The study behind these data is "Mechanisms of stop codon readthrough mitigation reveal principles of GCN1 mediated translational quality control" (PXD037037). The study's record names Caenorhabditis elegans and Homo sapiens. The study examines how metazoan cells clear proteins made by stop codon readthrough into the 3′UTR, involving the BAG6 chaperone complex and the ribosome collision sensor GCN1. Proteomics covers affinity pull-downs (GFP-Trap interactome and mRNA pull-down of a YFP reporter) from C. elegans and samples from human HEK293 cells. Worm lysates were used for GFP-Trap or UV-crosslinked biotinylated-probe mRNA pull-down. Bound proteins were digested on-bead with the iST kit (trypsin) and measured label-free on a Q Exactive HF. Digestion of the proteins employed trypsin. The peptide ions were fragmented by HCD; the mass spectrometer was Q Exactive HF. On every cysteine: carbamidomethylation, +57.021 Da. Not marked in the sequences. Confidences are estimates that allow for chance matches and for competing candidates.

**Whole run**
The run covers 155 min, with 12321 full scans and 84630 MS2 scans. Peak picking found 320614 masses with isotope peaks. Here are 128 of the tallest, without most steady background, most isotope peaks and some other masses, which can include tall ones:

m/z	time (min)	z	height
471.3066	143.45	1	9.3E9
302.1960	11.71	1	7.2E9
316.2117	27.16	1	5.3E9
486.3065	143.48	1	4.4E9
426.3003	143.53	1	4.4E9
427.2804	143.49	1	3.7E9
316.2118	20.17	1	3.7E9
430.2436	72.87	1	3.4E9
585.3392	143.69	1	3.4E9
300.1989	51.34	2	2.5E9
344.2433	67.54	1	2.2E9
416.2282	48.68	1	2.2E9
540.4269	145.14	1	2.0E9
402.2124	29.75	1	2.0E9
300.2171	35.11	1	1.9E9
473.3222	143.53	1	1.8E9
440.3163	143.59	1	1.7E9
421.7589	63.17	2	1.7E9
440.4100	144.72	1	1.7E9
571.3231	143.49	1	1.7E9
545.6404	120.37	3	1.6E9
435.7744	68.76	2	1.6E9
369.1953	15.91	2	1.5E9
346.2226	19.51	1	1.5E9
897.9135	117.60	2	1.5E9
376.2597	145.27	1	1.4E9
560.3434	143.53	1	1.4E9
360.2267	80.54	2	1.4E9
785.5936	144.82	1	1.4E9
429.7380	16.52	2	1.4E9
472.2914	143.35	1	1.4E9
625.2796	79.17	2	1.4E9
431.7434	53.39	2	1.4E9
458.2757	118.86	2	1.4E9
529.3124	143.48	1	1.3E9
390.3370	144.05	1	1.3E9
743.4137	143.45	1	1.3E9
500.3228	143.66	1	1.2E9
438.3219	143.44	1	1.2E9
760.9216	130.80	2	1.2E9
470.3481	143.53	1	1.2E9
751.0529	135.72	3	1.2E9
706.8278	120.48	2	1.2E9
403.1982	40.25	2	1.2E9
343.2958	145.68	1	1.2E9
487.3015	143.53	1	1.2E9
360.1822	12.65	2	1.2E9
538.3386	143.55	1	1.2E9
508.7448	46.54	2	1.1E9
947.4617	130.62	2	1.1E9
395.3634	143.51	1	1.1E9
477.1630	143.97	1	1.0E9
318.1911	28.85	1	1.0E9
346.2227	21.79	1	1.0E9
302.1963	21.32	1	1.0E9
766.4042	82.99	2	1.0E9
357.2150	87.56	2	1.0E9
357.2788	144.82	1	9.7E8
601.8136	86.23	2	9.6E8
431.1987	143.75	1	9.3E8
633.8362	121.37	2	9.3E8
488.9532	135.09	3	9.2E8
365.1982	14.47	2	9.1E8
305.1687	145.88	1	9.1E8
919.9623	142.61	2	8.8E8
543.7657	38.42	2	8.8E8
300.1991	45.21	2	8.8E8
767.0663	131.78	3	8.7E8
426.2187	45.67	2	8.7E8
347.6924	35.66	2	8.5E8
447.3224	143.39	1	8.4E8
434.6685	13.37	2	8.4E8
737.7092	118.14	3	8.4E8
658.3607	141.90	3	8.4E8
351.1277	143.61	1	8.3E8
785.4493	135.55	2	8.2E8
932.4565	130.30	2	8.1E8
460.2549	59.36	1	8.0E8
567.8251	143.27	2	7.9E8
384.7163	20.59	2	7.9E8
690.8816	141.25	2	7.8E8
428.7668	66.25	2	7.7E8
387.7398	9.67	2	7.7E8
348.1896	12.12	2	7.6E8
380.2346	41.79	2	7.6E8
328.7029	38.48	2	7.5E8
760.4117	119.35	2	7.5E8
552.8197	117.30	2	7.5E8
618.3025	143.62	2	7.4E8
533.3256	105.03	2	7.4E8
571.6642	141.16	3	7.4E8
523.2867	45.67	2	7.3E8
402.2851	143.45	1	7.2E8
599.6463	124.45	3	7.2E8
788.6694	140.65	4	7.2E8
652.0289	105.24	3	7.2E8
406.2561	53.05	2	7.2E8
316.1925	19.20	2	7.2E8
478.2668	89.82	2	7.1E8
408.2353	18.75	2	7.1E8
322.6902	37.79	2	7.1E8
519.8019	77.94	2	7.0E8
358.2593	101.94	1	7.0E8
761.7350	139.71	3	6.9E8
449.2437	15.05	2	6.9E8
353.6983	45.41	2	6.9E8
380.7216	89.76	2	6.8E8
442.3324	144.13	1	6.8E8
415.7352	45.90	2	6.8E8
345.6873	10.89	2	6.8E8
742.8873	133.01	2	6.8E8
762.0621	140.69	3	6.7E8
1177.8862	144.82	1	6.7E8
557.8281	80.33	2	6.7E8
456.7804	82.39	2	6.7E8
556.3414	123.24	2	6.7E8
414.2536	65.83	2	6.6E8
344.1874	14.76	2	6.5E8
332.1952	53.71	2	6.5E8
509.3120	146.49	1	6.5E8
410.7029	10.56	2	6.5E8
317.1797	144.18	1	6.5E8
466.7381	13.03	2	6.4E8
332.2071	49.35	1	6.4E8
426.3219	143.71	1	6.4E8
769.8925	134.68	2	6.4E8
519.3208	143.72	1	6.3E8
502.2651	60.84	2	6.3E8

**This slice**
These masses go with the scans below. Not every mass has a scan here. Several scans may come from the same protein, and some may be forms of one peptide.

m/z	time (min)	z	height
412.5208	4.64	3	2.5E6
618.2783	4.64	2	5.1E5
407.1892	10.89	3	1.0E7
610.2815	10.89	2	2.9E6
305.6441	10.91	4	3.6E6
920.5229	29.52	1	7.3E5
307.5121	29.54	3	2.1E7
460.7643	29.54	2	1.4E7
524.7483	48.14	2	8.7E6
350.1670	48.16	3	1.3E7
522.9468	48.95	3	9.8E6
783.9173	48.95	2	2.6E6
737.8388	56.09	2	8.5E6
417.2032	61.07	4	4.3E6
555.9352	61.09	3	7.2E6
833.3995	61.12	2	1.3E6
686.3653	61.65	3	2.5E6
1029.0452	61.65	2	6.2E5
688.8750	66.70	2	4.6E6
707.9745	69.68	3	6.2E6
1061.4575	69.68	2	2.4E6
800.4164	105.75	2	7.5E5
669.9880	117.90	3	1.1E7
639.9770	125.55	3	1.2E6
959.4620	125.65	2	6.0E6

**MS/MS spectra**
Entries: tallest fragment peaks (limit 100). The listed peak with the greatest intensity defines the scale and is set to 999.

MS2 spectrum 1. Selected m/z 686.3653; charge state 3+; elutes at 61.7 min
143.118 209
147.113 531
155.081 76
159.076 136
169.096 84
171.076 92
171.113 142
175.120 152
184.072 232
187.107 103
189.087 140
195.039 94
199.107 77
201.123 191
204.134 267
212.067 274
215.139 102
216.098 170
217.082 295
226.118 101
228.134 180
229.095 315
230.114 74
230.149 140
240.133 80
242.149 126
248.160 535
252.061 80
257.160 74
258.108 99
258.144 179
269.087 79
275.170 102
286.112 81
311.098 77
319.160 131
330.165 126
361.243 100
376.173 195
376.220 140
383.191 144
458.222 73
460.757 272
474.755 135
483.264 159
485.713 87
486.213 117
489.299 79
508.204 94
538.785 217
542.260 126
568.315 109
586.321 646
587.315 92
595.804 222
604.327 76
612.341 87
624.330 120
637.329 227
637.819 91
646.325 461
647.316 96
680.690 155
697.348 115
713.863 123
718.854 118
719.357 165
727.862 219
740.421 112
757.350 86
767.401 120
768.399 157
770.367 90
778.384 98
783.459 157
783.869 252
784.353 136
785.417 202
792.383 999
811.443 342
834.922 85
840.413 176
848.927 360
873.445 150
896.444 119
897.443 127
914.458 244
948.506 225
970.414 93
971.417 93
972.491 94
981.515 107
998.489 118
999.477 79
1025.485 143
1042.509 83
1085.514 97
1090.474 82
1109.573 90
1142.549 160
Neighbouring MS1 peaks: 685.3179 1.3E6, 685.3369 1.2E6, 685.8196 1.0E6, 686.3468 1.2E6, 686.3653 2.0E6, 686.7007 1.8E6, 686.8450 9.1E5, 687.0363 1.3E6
ID: LNRVEQAHQNTYELITK
Posterior probability: 99%
Source protein: CCHC-type domain-containing protein (CELE_F15D4.5, Q93513)
What each peak is:
b13++	792.383
y2+	248.160
y1+	147.113
b11++	646.325
b14++	848.927
b7+	811.443
b13-NH3++	783.869
b11-H2O++	637.329
b8+	948.506
b10++	595.804
b12++	727.862
b9++	538.785
b2+	228.134
b14-NH3++	840.413
b12-NH3++	719.357
precursor-NH3+++	680.690
y2-H2O+	230.149
b8++	474.755
b12-H2O++	718.854
y8+	981.515
y3+	361.243
internal NTYE	508.204
y16++	972.491
b11-NH3++	637.819
y9+	1109.573
b5+	612.341

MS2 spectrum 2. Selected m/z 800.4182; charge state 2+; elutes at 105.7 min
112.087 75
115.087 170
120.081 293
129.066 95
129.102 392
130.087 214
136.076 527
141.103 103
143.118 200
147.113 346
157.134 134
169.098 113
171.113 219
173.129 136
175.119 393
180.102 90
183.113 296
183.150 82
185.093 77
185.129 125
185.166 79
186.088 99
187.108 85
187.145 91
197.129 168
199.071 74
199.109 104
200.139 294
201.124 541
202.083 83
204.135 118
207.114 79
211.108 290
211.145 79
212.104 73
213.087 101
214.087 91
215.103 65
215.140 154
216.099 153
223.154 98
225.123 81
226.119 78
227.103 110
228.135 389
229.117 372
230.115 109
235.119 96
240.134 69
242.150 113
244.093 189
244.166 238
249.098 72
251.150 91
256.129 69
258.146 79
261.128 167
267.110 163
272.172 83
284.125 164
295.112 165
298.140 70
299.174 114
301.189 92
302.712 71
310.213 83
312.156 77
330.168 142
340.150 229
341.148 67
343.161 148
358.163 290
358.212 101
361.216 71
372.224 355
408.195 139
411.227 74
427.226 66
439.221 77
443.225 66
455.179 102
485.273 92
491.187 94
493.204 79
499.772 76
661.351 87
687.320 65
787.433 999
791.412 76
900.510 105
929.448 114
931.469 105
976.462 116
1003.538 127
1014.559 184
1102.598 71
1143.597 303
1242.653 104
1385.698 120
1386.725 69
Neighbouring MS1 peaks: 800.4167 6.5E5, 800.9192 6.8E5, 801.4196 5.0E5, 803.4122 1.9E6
ID: EVEVENIPTEVSVR
Posterior probability: 99%
Source protein: TGF-beta-activated kinase 1 and MAP3K7-binding protein 1 (tap-1, G5EEM6)
What each peak is:
y7+	787.433
a2+	201.124
y1+	175.119
b2+	229.117
y10+	1143.597
b2-H2O+	211.108
b3+	358.163
b3-H2O+	340.150
y9+	1014.559
internal VEN	343.161
a3+	330.168
y8+	900.510
y11+	1242.653
b4-H2O+	439.221
precursor-H2O++	791.412
imm(R-NH3)	112.087
y3+	361.216

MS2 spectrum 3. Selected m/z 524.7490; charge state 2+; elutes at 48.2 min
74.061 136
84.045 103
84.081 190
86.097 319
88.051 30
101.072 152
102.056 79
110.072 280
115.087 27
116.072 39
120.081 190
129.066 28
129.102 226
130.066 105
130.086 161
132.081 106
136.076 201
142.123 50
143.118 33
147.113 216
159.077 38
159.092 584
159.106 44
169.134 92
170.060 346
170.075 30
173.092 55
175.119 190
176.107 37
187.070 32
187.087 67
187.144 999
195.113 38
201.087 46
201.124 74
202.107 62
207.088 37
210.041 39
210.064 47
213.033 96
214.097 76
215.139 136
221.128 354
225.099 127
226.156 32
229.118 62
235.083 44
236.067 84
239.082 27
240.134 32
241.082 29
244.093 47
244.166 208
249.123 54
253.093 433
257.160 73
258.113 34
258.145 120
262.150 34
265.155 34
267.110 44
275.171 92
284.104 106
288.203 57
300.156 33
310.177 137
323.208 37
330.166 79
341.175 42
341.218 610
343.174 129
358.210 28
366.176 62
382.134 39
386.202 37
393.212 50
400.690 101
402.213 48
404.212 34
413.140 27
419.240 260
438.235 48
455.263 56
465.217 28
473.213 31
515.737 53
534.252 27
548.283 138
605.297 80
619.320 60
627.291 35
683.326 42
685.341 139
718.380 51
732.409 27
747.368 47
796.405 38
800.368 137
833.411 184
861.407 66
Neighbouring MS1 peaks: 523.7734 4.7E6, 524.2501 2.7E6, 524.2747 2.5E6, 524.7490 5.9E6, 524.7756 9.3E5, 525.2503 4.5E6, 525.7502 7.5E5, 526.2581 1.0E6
ID: WNEYNPPK as its M+1 isotope
Posterior probability: 99%
Source protein: CCHC-type domain-containing protein (CELE_F15D4.5, Q93513)
What each peak is:
y3+	341.218
imm(W)	159.092
y1-H2O+	129.102
y1+	147.113
y2+	244.166
imm(Y)	136.076
imm(K-NH3)	84.081
y1-NH3+	130.086
b2-NH3+	284.104
imm(E-H2O)	84.045
imm(E)	102.056
y7+	861.407
y4+	455.263
precursor-NH3++	515.737
y4-NH3+	438.235
y6+	747.368
y3-H2O+	323.208
y2-H2O+	226.156

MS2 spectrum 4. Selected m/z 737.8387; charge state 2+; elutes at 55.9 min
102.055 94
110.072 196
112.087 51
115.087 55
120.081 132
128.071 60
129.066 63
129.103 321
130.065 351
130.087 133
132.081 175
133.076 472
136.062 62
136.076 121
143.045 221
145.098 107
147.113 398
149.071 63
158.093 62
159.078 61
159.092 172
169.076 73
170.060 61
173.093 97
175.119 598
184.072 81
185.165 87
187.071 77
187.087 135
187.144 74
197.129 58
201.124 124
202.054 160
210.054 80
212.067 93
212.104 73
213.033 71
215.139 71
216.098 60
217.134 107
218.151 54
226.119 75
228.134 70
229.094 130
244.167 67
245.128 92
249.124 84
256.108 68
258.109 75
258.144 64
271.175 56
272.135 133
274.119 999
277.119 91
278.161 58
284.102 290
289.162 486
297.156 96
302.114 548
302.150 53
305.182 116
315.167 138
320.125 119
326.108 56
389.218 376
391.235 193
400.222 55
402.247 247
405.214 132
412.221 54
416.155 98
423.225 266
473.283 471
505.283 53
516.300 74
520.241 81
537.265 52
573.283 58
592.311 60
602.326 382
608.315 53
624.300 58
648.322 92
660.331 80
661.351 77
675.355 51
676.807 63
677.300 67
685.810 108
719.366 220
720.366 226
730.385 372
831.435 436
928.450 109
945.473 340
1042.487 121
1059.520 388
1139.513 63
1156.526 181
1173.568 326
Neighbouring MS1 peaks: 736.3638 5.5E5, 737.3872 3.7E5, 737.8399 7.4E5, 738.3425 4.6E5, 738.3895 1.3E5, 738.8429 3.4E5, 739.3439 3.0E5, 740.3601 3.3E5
ID: DWNNNTQEAINR
Posterior probability: 99%
Source protein: CCHC-type domain-containing protein (CELE_F15D4.5, Q93513)
What each peak is:
a2+	274.119
y1+	175.119
b2+	302.114
y2+	289.162
y4+	473.283
y7+	831.435
y9+	1059.520
y5+	602.326
y6+	730.385
y8+	945.473
y10+	1173.568
b2-H2O+	284.102
y3+	402.247
y10-NH3+	1156.526
imm(W)	159.092
y2-NH3+	272.135
internal NN	229.094
y9-NH3+	1042.487
y8-NH3+	928.450
b3+	416.155
imm(E)	102.055
internal QE	258.109
internal IN	228.134
y1-NH3+	158.093
internal NT	216.098
imm(R-NH3)	112.087

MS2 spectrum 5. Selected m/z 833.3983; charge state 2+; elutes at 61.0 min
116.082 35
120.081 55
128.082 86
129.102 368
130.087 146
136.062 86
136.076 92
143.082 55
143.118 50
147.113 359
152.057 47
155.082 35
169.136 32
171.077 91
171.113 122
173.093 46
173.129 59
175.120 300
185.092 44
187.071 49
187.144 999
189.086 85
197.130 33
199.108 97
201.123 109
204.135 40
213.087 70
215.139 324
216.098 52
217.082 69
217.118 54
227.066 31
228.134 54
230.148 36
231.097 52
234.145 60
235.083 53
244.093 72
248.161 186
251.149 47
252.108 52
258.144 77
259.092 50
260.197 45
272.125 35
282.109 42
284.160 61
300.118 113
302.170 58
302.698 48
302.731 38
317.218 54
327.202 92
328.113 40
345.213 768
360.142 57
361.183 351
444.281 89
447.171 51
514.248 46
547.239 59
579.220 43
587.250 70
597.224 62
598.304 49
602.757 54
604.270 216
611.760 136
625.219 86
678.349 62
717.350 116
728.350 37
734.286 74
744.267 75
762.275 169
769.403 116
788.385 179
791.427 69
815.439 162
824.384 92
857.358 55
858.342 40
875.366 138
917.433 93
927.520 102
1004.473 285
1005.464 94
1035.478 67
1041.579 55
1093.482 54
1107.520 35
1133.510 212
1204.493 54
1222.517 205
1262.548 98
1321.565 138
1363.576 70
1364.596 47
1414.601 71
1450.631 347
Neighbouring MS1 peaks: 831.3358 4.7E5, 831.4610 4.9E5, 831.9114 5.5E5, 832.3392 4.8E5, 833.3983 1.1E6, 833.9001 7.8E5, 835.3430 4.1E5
ID: EDENHHIFAEVPTK
Posterior probability: 99%
Source protein: CCHC-type domain-containing protein (CELE_F15D4.5, Q93513)
What each peak is:
y3+	345.213
y1-H2O+	129.102
y1+	147.113
b10+	1222.517
y2+	248.161
b6+	762.275
y1-NH3+	130.087
b11+	1321.565
b7+	875.366
b10++	611.760
y3-H2O+	327.202
precursor-H2O++	824.384
y4+	444.281
b5+	625.219
b6-H2O+	744.267
a6+	734.286
a2+	217.082
y7+	791.427
a5+	597.224
b9++	547.239
imm(F)	120.081
y9+	1041.579
b7-H2O+	857.358
b9+	1093.482
b10-H2O++	602.757
b10-H2O+	1204.493
b7-NH3+	858.342
y2-H2O+	230.148
b2-H2O+	227.066
Probably co-isolated: TISTEESEAIQDGER (2+), giving y1+ 175.120, b2+ 215.139, b3+ 302.170, y3+ 361.183, y5+ 604.270, y6+ 717.350, y7+ 788.385, y8+ 917.433, y10+ 1133.510, y11+ 1262.548, y13+ 1450.631

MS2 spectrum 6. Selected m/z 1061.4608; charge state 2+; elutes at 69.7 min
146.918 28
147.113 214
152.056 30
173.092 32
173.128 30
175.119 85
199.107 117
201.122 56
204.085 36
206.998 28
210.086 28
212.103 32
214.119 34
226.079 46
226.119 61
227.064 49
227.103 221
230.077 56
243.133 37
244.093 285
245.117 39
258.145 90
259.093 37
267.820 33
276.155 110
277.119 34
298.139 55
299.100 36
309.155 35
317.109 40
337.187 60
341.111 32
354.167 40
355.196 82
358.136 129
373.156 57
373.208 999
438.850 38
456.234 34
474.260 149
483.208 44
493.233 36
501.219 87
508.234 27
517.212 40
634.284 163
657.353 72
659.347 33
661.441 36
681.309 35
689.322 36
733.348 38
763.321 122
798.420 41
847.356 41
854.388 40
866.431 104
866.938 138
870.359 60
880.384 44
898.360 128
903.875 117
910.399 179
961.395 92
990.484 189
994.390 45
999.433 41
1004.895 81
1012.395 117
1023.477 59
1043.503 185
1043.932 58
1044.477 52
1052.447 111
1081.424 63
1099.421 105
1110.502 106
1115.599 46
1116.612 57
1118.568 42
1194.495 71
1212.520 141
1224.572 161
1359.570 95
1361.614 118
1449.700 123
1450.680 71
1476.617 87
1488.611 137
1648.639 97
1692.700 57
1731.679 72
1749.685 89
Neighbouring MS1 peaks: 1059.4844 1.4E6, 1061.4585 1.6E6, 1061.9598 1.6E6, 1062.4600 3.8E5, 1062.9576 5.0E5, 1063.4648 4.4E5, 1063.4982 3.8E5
ID: LSDNSEDHNSIFECTPEK
Posterior probability: 99%
Source protein: CCHC-type domain-containing protein (CELE_F15D4.5, Q93513)
What each peak is:
y3+	373.208
internal PE	227.103
y1+	147.113
y7+	910.399
y5+	634.284
y10+	1224.572
y4+	474.260
b11+	1212.520
b13+	1488.611
b8+	898.360
y6+	763.321
y11+	1361.614
internal TP	199.107
y15++	903.875
b9+	1012.395
precursor-H2O++	1052.447
y2+	276.155
y9+	1110.502
b10+	1099.421
b14+	1648.639
b12+	1359.570
y16++	961.395
y2-H2O+	258.145
b15+	1749.685
y12+	1476.617
y3-H2O+	355.196
y17++	1004.895
b15-H2O+	1731.679
b11-H2O+	1194.495
b10-H2O+	1081.424
a8+	870.359
y8+	1023.477
y14+	1692.700
b2+	201.122
internal DN	230.077
b3-H2O+	298.139
b9-H2O+	994.390
internal SDN	317.109
internal SDN-H2O	299.100
y11++	681.309
internal FE	277.119
a2+	173.128

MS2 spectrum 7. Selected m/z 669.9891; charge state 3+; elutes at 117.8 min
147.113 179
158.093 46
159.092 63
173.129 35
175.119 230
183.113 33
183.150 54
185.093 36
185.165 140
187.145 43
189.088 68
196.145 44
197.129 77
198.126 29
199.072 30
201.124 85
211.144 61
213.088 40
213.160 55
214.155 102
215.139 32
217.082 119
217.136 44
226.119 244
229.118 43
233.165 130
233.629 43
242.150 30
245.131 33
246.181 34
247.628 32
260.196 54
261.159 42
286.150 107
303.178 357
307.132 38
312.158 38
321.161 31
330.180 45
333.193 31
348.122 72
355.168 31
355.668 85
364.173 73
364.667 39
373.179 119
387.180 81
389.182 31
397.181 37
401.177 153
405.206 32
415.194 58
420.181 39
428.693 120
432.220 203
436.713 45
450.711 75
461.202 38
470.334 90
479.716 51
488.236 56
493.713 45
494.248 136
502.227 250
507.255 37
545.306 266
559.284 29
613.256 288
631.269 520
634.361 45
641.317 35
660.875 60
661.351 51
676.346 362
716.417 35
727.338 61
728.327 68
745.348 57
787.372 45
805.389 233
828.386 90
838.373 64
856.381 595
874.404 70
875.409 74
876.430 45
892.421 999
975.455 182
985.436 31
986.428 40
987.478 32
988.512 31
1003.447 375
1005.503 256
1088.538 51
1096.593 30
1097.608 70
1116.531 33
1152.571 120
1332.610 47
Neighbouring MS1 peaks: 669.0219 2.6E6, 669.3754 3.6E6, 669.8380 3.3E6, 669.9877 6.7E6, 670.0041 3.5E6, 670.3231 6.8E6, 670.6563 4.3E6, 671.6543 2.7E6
ID: ETREDPQFISEMIEQR
Posterior probability: 99%
Source protein: CCHC-type domain-containing protein (CELE_F15D4.5, Q93513)
What each peak is:
y7+	892.421
b7+	856.381
b5+	631.269
b8+	1003.447
y5+	676.346
y2+	303.178
b5-H2O+	613.256
y4+	545.306
y8+	1005.503
b8++	502.227
internal PQ	226.119
y6+	805.389
y1+	175.119
y3+	432.220
a8+	975.455
internal RED	401.177
y8-H2O++	494.248
internal FI-CO	233.165
y9+	1152.571
b7++	428.693
internal SE	217.082
y2-NH3+	286.150
a7+	828.386
internal IS	201.124
y7-H2O+ 13C	875.409
internal SEM	348.122
y7-H2O+	874.404
b6+	728.327
internal SE-CO	189.088
b7-H2O+	838.373
y3-NH3+	415.194
a9+	1088.538
b11+	1332.610
y1-NH3+	158.093
b8-NH3++	493.713
y6-H2O+	787.372
internal MI-CO	217.136
internal FI	261.159
b2-H2O+	213.088
b8-NH3+	986.428
b6++	364.667
b7-NH3++	420.181
b5-H2O++	307.132
internal IS-CO	173.129
b9+	1116.531
internal IS-H2O	183.113
internal MI	245.131
b8-H2O+	985.436
internal SE-H2O	199.072

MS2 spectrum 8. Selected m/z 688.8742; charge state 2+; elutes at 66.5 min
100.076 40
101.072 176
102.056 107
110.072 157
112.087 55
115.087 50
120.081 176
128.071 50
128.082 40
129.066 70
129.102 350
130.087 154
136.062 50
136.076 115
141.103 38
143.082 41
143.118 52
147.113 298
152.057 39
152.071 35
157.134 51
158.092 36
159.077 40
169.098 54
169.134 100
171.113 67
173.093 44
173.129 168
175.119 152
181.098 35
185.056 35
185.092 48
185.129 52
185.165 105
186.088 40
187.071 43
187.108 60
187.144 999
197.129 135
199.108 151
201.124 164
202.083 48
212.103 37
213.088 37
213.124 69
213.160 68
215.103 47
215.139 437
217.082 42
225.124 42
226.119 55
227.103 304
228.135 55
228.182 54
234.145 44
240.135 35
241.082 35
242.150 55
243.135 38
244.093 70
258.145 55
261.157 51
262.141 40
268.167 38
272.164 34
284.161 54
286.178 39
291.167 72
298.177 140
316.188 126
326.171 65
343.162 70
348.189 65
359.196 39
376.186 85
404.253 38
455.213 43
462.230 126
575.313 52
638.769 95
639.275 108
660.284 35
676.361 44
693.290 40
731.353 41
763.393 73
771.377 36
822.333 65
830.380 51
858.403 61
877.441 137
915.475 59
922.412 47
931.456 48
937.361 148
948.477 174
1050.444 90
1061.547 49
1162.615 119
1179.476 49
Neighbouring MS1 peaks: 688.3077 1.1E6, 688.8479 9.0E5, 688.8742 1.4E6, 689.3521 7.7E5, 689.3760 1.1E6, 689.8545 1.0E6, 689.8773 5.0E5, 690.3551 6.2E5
ID: TITLANSTINSNK
Posterior probability: 99%
Source protein: CCHC-type domain-containing protein (CELE_F15D4.5, Q93513)
What each peak is:
a2+	187.144
b2+	215.139
y1-H2O+	129.102
y1+	147.113
y9+	948.477
y1-NH3+	130.087
b3-H2O+	298.177
y8+	877.441
b2-H2O+	197.129
y4+	462.230
b3+	316.188
y11+	1162.615
y7+	763.393
y3+	348.189
y5+	575.313
y2+	261.157
y10+	1061.547
y9-NH3+	931.456
y6+	676.361
internal TLA	286.178
internal TLA-H2O	268.167

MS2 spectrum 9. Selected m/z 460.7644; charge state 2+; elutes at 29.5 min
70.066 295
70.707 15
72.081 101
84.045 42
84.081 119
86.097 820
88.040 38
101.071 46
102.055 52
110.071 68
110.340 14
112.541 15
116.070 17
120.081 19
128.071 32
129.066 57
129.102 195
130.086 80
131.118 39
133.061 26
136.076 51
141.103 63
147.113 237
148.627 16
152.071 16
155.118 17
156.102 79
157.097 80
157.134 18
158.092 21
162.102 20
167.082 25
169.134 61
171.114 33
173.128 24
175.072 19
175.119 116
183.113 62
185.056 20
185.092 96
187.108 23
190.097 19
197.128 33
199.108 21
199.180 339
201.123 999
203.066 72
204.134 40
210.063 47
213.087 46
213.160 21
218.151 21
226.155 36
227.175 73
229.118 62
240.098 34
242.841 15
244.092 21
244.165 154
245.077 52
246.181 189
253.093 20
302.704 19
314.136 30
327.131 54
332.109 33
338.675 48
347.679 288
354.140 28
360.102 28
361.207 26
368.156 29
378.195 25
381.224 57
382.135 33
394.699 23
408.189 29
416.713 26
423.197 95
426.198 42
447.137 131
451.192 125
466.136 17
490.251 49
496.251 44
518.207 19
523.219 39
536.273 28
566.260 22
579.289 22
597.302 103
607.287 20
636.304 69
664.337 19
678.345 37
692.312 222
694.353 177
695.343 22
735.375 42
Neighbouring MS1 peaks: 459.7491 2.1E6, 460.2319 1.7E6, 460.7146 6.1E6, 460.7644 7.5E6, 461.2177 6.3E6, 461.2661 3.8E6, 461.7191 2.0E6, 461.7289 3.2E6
ID: LLPTDHPK
Posterior probability: 99%
Source protein: CCHC-type domain-containing protein (CELE_F15D4.5, Q93513)
What each peak is:
imm(L/I)	86.097
a2+	199.180
imm(P)	70.066
y6++	347.679
y1+	147.113
y1-H2O+	129.102
y6+	694.353
y2+	244.165
internal PTDH	451.192
imm(K-NH3)	84.081
y5+	597.302
y1-NH3+	130.086
b2+	227.175
imm(H)	110.071
y3+	381.224
y6-H2O++	338.675
y4+	496.251
imm(D)	88.040
y2-H2O+	226.155
internal PTD	314.136
internal TDH	354.140
y5-H2O+	579.289
Probably co-isolated: SPVIDCTK (2+), giving b2+ 185.092, y3+ 408.189, y4+ 523.219, y5+ 636.304, y6+ 735.375

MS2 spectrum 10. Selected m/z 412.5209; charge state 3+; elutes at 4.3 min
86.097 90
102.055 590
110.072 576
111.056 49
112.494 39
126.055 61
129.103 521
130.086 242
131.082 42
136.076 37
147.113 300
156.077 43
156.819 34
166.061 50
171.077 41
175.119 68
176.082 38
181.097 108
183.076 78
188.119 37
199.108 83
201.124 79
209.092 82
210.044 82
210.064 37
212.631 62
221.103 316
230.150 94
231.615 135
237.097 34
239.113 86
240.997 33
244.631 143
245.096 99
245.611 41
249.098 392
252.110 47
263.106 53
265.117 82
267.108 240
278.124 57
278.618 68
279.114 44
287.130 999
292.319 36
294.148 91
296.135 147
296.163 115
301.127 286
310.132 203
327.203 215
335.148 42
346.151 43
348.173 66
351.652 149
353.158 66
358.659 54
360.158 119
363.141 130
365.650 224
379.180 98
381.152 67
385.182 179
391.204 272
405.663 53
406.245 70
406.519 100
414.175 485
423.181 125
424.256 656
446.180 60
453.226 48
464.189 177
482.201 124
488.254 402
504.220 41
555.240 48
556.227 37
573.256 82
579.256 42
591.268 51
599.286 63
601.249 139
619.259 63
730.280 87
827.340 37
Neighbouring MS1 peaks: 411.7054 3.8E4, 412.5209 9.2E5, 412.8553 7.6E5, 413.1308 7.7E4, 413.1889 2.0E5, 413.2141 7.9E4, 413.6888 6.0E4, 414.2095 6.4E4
ID: EHNTHEPPM(+15.99)K
Posterior probability: 99%
Source protein: CCHC-type domain-containing protein (CELE_F15D4.5, Q93513)
What each peak is:
y4-CH4SO+	424.256
a1+	102.055
imm(H)	110.072
y1-H2O+	129.103
b7-H2O++	414.175
y4+	488.254
b2-H2O+	249.098
y1+	147.113
b5-H2O++	301.127
y3+	391.204
y1-NH3+	130.086
b2+	267.108
b6-H2O++	365.650
y3-CH4SO+	327.203
b5++	310.132
b4-H2O+	464.189
y4++	244.631
b5-H2O+	601.249
b3-H2O+	363.141
b7++	423.181
b4+	482.201
precursor-H2O+++	406.519
internal PM(+15.99)	245.096
y2-CH4SO+	230.150
y2+	294.148
a2+	239.113
b3+	381.152
a3+	353.158
y5-H2O+	599.286
b5+	619.259
y4-CH4SO++	212.631
a5+	591.268
internal HN	252.110
b7-H2O+	827.340

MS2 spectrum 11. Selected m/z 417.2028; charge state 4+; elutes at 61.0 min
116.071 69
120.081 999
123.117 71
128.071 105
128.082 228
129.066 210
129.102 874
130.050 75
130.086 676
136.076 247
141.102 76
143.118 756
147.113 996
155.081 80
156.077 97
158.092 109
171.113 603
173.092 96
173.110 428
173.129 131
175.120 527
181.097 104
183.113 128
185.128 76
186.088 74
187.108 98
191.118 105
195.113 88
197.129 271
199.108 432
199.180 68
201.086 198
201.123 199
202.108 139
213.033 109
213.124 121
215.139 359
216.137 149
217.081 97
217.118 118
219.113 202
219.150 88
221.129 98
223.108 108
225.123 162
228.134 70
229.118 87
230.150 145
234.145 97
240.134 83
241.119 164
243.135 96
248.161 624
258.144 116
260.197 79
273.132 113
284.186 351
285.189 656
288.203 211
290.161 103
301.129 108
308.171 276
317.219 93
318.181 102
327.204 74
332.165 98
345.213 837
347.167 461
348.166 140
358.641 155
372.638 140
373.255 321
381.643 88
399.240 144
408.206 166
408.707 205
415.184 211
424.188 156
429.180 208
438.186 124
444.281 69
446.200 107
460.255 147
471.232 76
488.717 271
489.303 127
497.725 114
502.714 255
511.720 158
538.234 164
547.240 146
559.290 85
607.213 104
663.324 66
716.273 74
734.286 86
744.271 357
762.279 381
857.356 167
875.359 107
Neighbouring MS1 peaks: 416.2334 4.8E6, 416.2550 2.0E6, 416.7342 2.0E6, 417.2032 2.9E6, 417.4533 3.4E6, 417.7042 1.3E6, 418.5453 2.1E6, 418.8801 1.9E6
Same neutral mass as scan 5, at another charge and at about the same time. Recurring here: that scan's b6+, b7+, b9++, y1+, y2+, y3+ and y4+.
ID: EDENHHIFAEVPTK
Posterior probability: 99%
Source protein: CCHC-type domain-containing protein (CELE_F15D4.5, Q93513)
What each peak is:
imm(F)	120.081
y1+	147.113
y1-H2O+	129.102
y3+	345.213
y1-NH3+	130.086
y2+	248.161
y3++	173.110
b6+	762.279
b6-H2O+	744.271
b8-H2O++	502.714
b7-H2O++	429.180
b7-H2O+	857.356
b9-H2O++	538.234
b8++	511.720
b9++	547.240
y2-H2O+	230.150
b6-H2O++	372.638
b7++	438.186
b7+	875.359
b5-H2O+	607.213
a2+	217.081
b6++	381.643
a6+	734.286
y3-H2O+	327.204
y4+	444.281
y2-NH3++	116.071

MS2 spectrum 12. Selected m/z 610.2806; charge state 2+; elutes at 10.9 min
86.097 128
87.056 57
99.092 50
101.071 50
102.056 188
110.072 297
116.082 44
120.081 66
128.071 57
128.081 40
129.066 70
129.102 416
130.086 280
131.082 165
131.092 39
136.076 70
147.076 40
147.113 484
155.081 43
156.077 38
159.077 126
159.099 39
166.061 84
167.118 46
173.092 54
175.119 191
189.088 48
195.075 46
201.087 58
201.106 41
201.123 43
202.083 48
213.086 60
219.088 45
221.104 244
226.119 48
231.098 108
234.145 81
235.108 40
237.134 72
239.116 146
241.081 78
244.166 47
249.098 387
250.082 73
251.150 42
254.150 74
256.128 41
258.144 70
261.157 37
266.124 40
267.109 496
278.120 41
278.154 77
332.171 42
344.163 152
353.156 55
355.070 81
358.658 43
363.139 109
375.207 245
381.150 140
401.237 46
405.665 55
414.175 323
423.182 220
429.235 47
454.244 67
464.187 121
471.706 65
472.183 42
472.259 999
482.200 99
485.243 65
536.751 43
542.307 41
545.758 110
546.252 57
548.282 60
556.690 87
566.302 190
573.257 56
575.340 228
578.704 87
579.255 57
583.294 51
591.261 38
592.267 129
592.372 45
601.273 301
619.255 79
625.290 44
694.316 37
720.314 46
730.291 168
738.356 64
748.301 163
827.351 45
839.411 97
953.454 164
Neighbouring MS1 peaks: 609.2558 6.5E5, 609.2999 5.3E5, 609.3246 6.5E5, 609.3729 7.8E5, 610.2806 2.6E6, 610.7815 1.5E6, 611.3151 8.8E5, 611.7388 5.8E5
Against scan 10, the neutral mass is about 15.99 Da lighter. Shared peaks include that scan's b2+, b3+, b4+, b5+, b7++ and y1+. Shifted by that mass: that scan's y2+ to 278.154, y3+ to 375.207, y4+ to 472.259.
ID: EHNTHEPPMK
Posterior probability: 99%
Source protein: CCHC-type domain-containing protein (CELE_F15D4.5, Q93513)
What each peak is:
y4+	472.259
b2+	267.109
y1+	147.113
y1-H2O+	129.102
b2-H2O+	249.098
b7-H2O++	414.175
precursor-H2O++	601.273
imm(H)	110.072
y1-NH3+	130.086
y3+	375.207
b7++	423.182
a1+	102.056
b6-H2O+	730.291
y8+	953.454
b6+	748.301
a2+	239.116
b3+	381.150
b4-H2O+	464.187
y9++	545.758
b3-H2O+	363.139
b4+	482.200
y7+	839.411
b5+	619.255
y2+	278.154
b8++	471.706
y6+	738.356
imm(N)	87.056
a3+	353.156
y5-H2O+	583.294
b7-H2O+	827.351
y9-H2O++	536.751
a5+	591.261

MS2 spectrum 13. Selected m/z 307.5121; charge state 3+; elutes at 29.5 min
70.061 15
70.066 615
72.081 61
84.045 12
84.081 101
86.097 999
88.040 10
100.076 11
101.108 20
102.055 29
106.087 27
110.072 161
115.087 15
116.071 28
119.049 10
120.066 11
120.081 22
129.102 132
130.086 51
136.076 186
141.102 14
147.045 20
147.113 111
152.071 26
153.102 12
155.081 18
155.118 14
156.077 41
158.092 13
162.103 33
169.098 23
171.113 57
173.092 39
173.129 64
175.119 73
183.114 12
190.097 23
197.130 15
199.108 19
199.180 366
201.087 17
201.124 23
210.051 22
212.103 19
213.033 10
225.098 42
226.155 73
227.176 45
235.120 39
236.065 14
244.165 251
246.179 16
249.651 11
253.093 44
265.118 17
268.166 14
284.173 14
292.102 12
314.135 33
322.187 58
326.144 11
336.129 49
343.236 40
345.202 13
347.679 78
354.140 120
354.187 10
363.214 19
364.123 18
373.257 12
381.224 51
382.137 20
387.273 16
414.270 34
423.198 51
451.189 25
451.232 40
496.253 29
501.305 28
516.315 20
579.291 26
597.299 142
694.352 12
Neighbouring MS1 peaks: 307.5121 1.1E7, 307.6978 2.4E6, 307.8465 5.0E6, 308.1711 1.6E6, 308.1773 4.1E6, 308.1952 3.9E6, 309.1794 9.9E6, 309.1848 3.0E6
The same neutral mass as scan 9, at another charge and at about the same time. The peaks in common include that scan's b2+, y1+, y2+, y3+, y4+, y5+, y6+ and y6++.
ID: LLPTDHPK
Posterior probability: 99%
Source protein: CCHC-type domain-containing protein (CELE_F15D4.5, Q93513)
What each peak is:
imm(L/I)	86.097
imm(P)	70.066
a2+	199.180
y2+	244.165
imm(H)	110.072
y5+	597.299
y1-H2O+	129.102
internal TDH	354.140
y1+	147.113
imm(K-NH3)	84.081
y6++	347.679
y2-H2O+	226.155
internal PT-CO	171.113
y1-NH3+	130.086
y3+	381.224
internal TDH-H2O	336.129
b2+	227.176
internal DH	253.093
internal DH-CO	225.098
internal HP	235.120
internal PTD	314.135
y4+	496.253
y5-H2O+	579.291
imm(K)	101.108
internal PT	199.108
y3-H2O+	363.214
y6+	694.352
imm(D)	88.040

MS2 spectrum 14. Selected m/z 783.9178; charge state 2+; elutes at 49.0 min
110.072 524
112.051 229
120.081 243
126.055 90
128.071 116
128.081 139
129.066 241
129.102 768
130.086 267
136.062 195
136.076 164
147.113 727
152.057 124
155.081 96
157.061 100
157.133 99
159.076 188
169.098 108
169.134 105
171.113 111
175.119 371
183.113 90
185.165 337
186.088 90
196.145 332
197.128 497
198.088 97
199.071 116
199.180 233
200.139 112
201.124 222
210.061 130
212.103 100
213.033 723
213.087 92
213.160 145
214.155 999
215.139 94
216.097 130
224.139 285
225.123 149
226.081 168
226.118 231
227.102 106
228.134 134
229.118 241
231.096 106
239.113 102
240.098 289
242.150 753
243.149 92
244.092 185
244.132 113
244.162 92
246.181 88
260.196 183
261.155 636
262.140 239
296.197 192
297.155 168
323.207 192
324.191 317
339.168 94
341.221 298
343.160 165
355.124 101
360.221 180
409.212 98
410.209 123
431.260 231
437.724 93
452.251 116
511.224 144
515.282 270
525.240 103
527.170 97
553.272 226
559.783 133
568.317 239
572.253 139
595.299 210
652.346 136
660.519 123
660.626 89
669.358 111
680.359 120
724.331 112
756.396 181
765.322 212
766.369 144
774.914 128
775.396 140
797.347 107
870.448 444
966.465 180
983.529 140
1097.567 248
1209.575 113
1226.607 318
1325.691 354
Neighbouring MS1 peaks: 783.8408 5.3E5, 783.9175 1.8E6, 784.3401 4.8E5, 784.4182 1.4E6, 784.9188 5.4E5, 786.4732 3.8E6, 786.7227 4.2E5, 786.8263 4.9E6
ID: QLVENINSTHAVNK
Posterior probability: 99%
Source protein: CCHC-type domain-containing protein (CELE_F15D4.5, Q93513)
What each peak is:
a2+	214.155
y1-H2O+	129.102
b2+	242.150
y1+	147.113
y2+	261.155
imm(H)	110.072
y8+	870.448
y12+	1325.691
internal LV-CO	185.165
y11+	1226.607
b3-NH3+	324.191
b3+	341.221
b2-H2O+	224.139
y1-NH3+	130.086
y10+	1097.567
internal VE	229.118
y5+	568.317
y4+	431.260
internal VE-CO	201.124
b11-H2O++	595.299
b3-H2O+	323.207
internal EN	244.092
y7+	756.396
y3+	360.221
internal EN-H2O	226.081
internal VEN	343.160
b2-NH3+	225.123
internal LV	213.160
y9+	983.529
precursor-NH3++	775.396
y6-NH3+	652.346
internal NI	228.134
b10-H2O++	559.783
internal EN-CO	216.097
precursor-H2O++	774.914
b6-NH3+	680.359
b4-H2O+	452.251
y2-NH3+	244.132
y11-NH3+	1209.575
internal NI-CO	200.139
internal AV	171.113
y6+	669.358
internal TH	239.113

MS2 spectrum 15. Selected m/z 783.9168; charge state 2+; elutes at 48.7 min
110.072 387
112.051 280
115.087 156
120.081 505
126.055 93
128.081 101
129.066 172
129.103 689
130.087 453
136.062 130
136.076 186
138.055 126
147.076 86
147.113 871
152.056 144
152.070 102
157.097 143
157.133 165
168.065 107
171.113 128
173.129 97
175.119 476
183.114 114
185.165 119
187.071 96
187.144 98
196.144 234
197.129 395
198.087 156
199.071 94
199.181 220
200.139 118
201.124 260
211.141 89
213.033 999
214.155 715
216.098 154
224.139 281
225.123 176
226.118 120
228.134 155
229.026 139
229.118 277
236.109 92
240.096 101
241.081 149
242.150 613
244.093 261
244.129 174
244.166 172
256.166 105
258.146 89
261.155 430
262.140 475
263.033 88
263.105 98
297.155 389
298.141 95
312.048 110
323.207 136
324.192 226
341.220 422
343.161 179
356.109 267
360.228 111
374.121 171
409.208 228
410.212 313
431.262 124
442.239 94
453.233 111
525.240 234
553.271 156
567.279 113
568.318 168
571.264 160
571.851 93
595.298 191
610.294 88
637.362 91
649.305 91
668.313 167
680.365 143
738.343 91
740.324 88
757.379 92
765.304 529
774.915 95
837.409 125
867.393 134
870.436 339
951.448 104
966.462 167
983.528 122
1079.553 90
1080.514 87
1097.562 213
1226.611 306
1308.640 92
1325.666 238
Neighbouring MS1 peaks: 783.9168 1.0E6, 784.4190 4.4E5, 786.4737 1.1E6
The same precursor as scan 14 and at about the same time. Recurring here: scan 14's y3+, y4+, y5+, y8+, y9+, y10+, y11+ and y12+.
ID: QLVENINSTHAVNK
Posterior probability: 99%
Source protein: CCHC-type domain-containing protein (CELE_F15D4.5, Q93513)
What each peak is:
y1+	147.113
a2+	214.155
y1-H2O+	129.103
b2+	242.150
y1-NH3+	130.087
y2+	261.155
b3+	341.220
imm(H)	110.072
y8+	870.436
y11+	1226.611
b2-H2O+	224.139
y12+	1325.666
b3-NH3+	324.192
y10+	1097.562
b11-H2O++	595.298
internal VEN	343.161
b2-NH3+	225.123
y2-NH3+	244.129
y5+	568.318
b6-NH3+	680.365
b3-H2O+	323.207
y4+	431.262
y9+	983.528
b5-NH3+	567.279
y3+	360.228
b4-NH3+	453.233
precursor-H2O++	774.915
y12-NH3+	1308.640
y10-H2O+	1079.553

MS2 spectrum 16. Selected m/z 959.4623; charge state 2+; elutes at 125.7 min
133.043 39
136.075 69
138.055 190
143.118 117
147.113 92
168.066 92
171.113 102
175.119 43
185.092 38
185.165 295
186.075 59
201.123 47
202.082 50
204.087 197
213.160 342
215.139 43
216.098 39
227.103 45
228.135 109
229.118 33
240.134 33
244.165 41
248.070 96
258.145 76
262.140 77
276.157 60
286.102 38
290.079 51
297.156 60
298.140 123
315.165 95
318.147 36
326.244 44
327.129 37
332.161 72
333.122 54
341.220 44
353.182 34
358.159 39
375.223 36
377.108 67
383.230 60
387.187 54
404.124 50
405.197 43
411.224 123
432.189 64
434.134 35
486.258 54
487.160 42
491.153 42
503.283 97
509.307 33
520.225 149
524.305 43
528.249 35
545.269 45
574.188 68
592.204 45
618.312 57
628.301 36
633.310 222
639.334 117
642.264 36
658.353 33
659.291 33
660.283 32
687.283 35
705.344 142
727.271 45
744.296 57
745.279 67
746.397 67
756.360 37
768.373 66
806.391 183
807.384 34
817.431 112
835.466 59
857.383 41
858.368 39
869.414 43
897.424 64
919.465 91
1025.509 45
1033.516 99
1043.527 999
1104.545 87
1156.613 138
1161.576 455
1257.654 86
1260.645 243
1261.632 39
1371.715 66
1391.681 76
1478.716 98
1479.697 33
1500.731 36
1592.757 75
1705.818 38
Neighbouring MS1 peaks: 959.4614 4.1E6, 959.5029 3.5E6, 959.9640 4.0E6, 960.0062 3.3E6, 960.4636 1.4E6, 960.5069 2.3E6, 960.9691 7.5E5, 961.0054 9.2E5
ID: GISCENTIPEAILDEEK
Posterior probability: 99%
Source protein: CCHC-type domain-containing protein (CELE_F15D4.5, Q93513)
What each peak is:
y9+	1043.527
y5+	633.310
y4+	520.225
y10+	1156.613
internal PEA	298.140
internal IPEA	411.224
internal PEAILD	639.334
a2+	143.118
y7+	817.431
b2+	171.113
y1+	147.113
y11+	1257.654
b3+	258.145
y6+	746.397
b7-NH3+	745.279
y12+	1371.715
y2+	276.157
b7-H2O+	744.296
y3-H2O+	387.187
internal CEN	404.124
y9-H2O+	1025.509
internal PEAIL	524.305
y3+	405.197
internal SCEN	491.153
b8-H2O+	857.383
imm(C(cam))	133.043
internal LDE	358.159
b8-NH3+	858.368
y13+	1500.731
b3-H2O+	240.134
Probably co-isolated: VILNSMVGANITSDQLDK (2+), giving b2+ 213.160, y2+ 262.140, b3+ 326.244, y3+ 375.223, y4+ 503.283, y5+ 618.312, y6+ 705.344, y7+ 806.391, y9+ 1033.516, y11+ 1161.576, y12+ 1260.645, y13+ 1391.681, y14+ 1478.716, y15+ 1592.757

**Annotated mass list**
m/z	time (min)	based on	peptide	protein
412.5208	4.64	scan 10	EHNTHEPPM(+15.99)K	CCHC-type domain-containing protein (Q93513)
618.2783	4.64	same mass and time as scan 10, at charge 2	EHNTHEPPM(+15.99)K	CCHC-type domain-containing protein (Q93513)
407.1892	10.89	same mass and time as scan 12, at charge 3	EHNTHEPPMK	CCHC-type domain-containing protein (Q93513)
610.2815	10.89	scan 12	EHNTHEPPMK	CCHC-type domain-containing protein (Q93513)
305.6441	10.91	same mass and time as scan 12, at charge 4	EHNTHEPPMK	CCHC-type domain-containing protein (Q93513)
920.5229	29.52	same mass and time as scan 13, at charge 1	LLPTDHPK	CCHC-type domain-containing protein (Q93513)
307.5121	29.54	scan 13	LLPTDHPK	CCHC-type domain-containing protein (Q93513)
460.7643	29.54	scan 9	LLPTDHPK	CCHC-type domain-containing protein (Q93513)
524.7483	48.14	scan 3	WNEYNPPK as its M+1 isotope	CCHC-type domain-containing protein (Q93513)
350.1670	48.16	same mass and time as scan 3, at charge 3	WNEYNPPK as its M+1 isotope	CCHC-type domain-containing protein (Q93513)
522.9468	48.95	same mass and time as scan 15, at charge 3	QLVENINSTHAVNK	CCHC-type domain-containing protein (Q93513)
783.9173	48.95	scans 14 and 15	QLVENINSTHAVNK	CCHC-type domain-containing protein (Q93513)
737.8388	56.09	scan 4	DWNNNTQEAINR	CCHC-type domain-containing protein (Q93513)
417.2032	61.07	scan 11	EDENHHIFAEVPTK	CCHC-type domain-containing protein (Q93513)
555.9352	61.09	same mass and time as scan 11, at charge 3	EDENHHIFAEVPTK	CCHC-type domain-containing protein (Q93513)
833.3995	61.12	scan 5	EDENHHIFAEVPTK	CCHC-type domain-containing protein (Q93513)
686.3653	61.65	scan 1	LNRVEQAHQNTYELITK	CCHC-type domain-containing protein (Q93513)
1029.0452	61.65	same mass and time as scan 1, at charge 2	LNRVEQAHQNTYELITK	CCHC-type domain-containing protein (Q93513)
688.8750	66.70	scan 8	TITLANSTINSNK	CCHC-type domain-containing protein (Q93513)
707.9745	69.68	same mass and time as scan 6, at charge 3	LSDNSEDHNSIFECTPEK	CCHC-type domain-containing protein (Q93513)
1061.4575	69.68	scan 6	LSDNSEDHNSIFECTPEK	CCHC-type domain-containing protein (Q93513)
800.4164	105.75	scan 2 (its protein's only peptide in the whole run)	EVEVENIPTEVSVR	tap-1 (rests on one peptide)
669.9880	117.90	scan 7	ETREDPQFISEMIEQR	CCHC-type domain-containing protein (Q93513)
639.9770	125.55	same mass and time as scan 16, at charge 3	GISCENTIPEAILDEEK	CCHC-type domain-containing protein (Q93513)
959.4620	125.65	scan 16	GISCENTIPEAILDEEK	CCHC-type domain-containing protein (Q93513)

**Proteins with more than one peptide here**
- Scans 1, 3, 4, 5, 6, 7, 8, 9, 10, 11, 12, 13, 14, 15 and 16: 11 peptides of CCHC-type domain-containing protein (CELE_F15D4.5, Q93513). These scans cover residues 35-81, 146-171, 220-236, 257-270, 286-310, 352-359 and 464-473 of its 491 residues.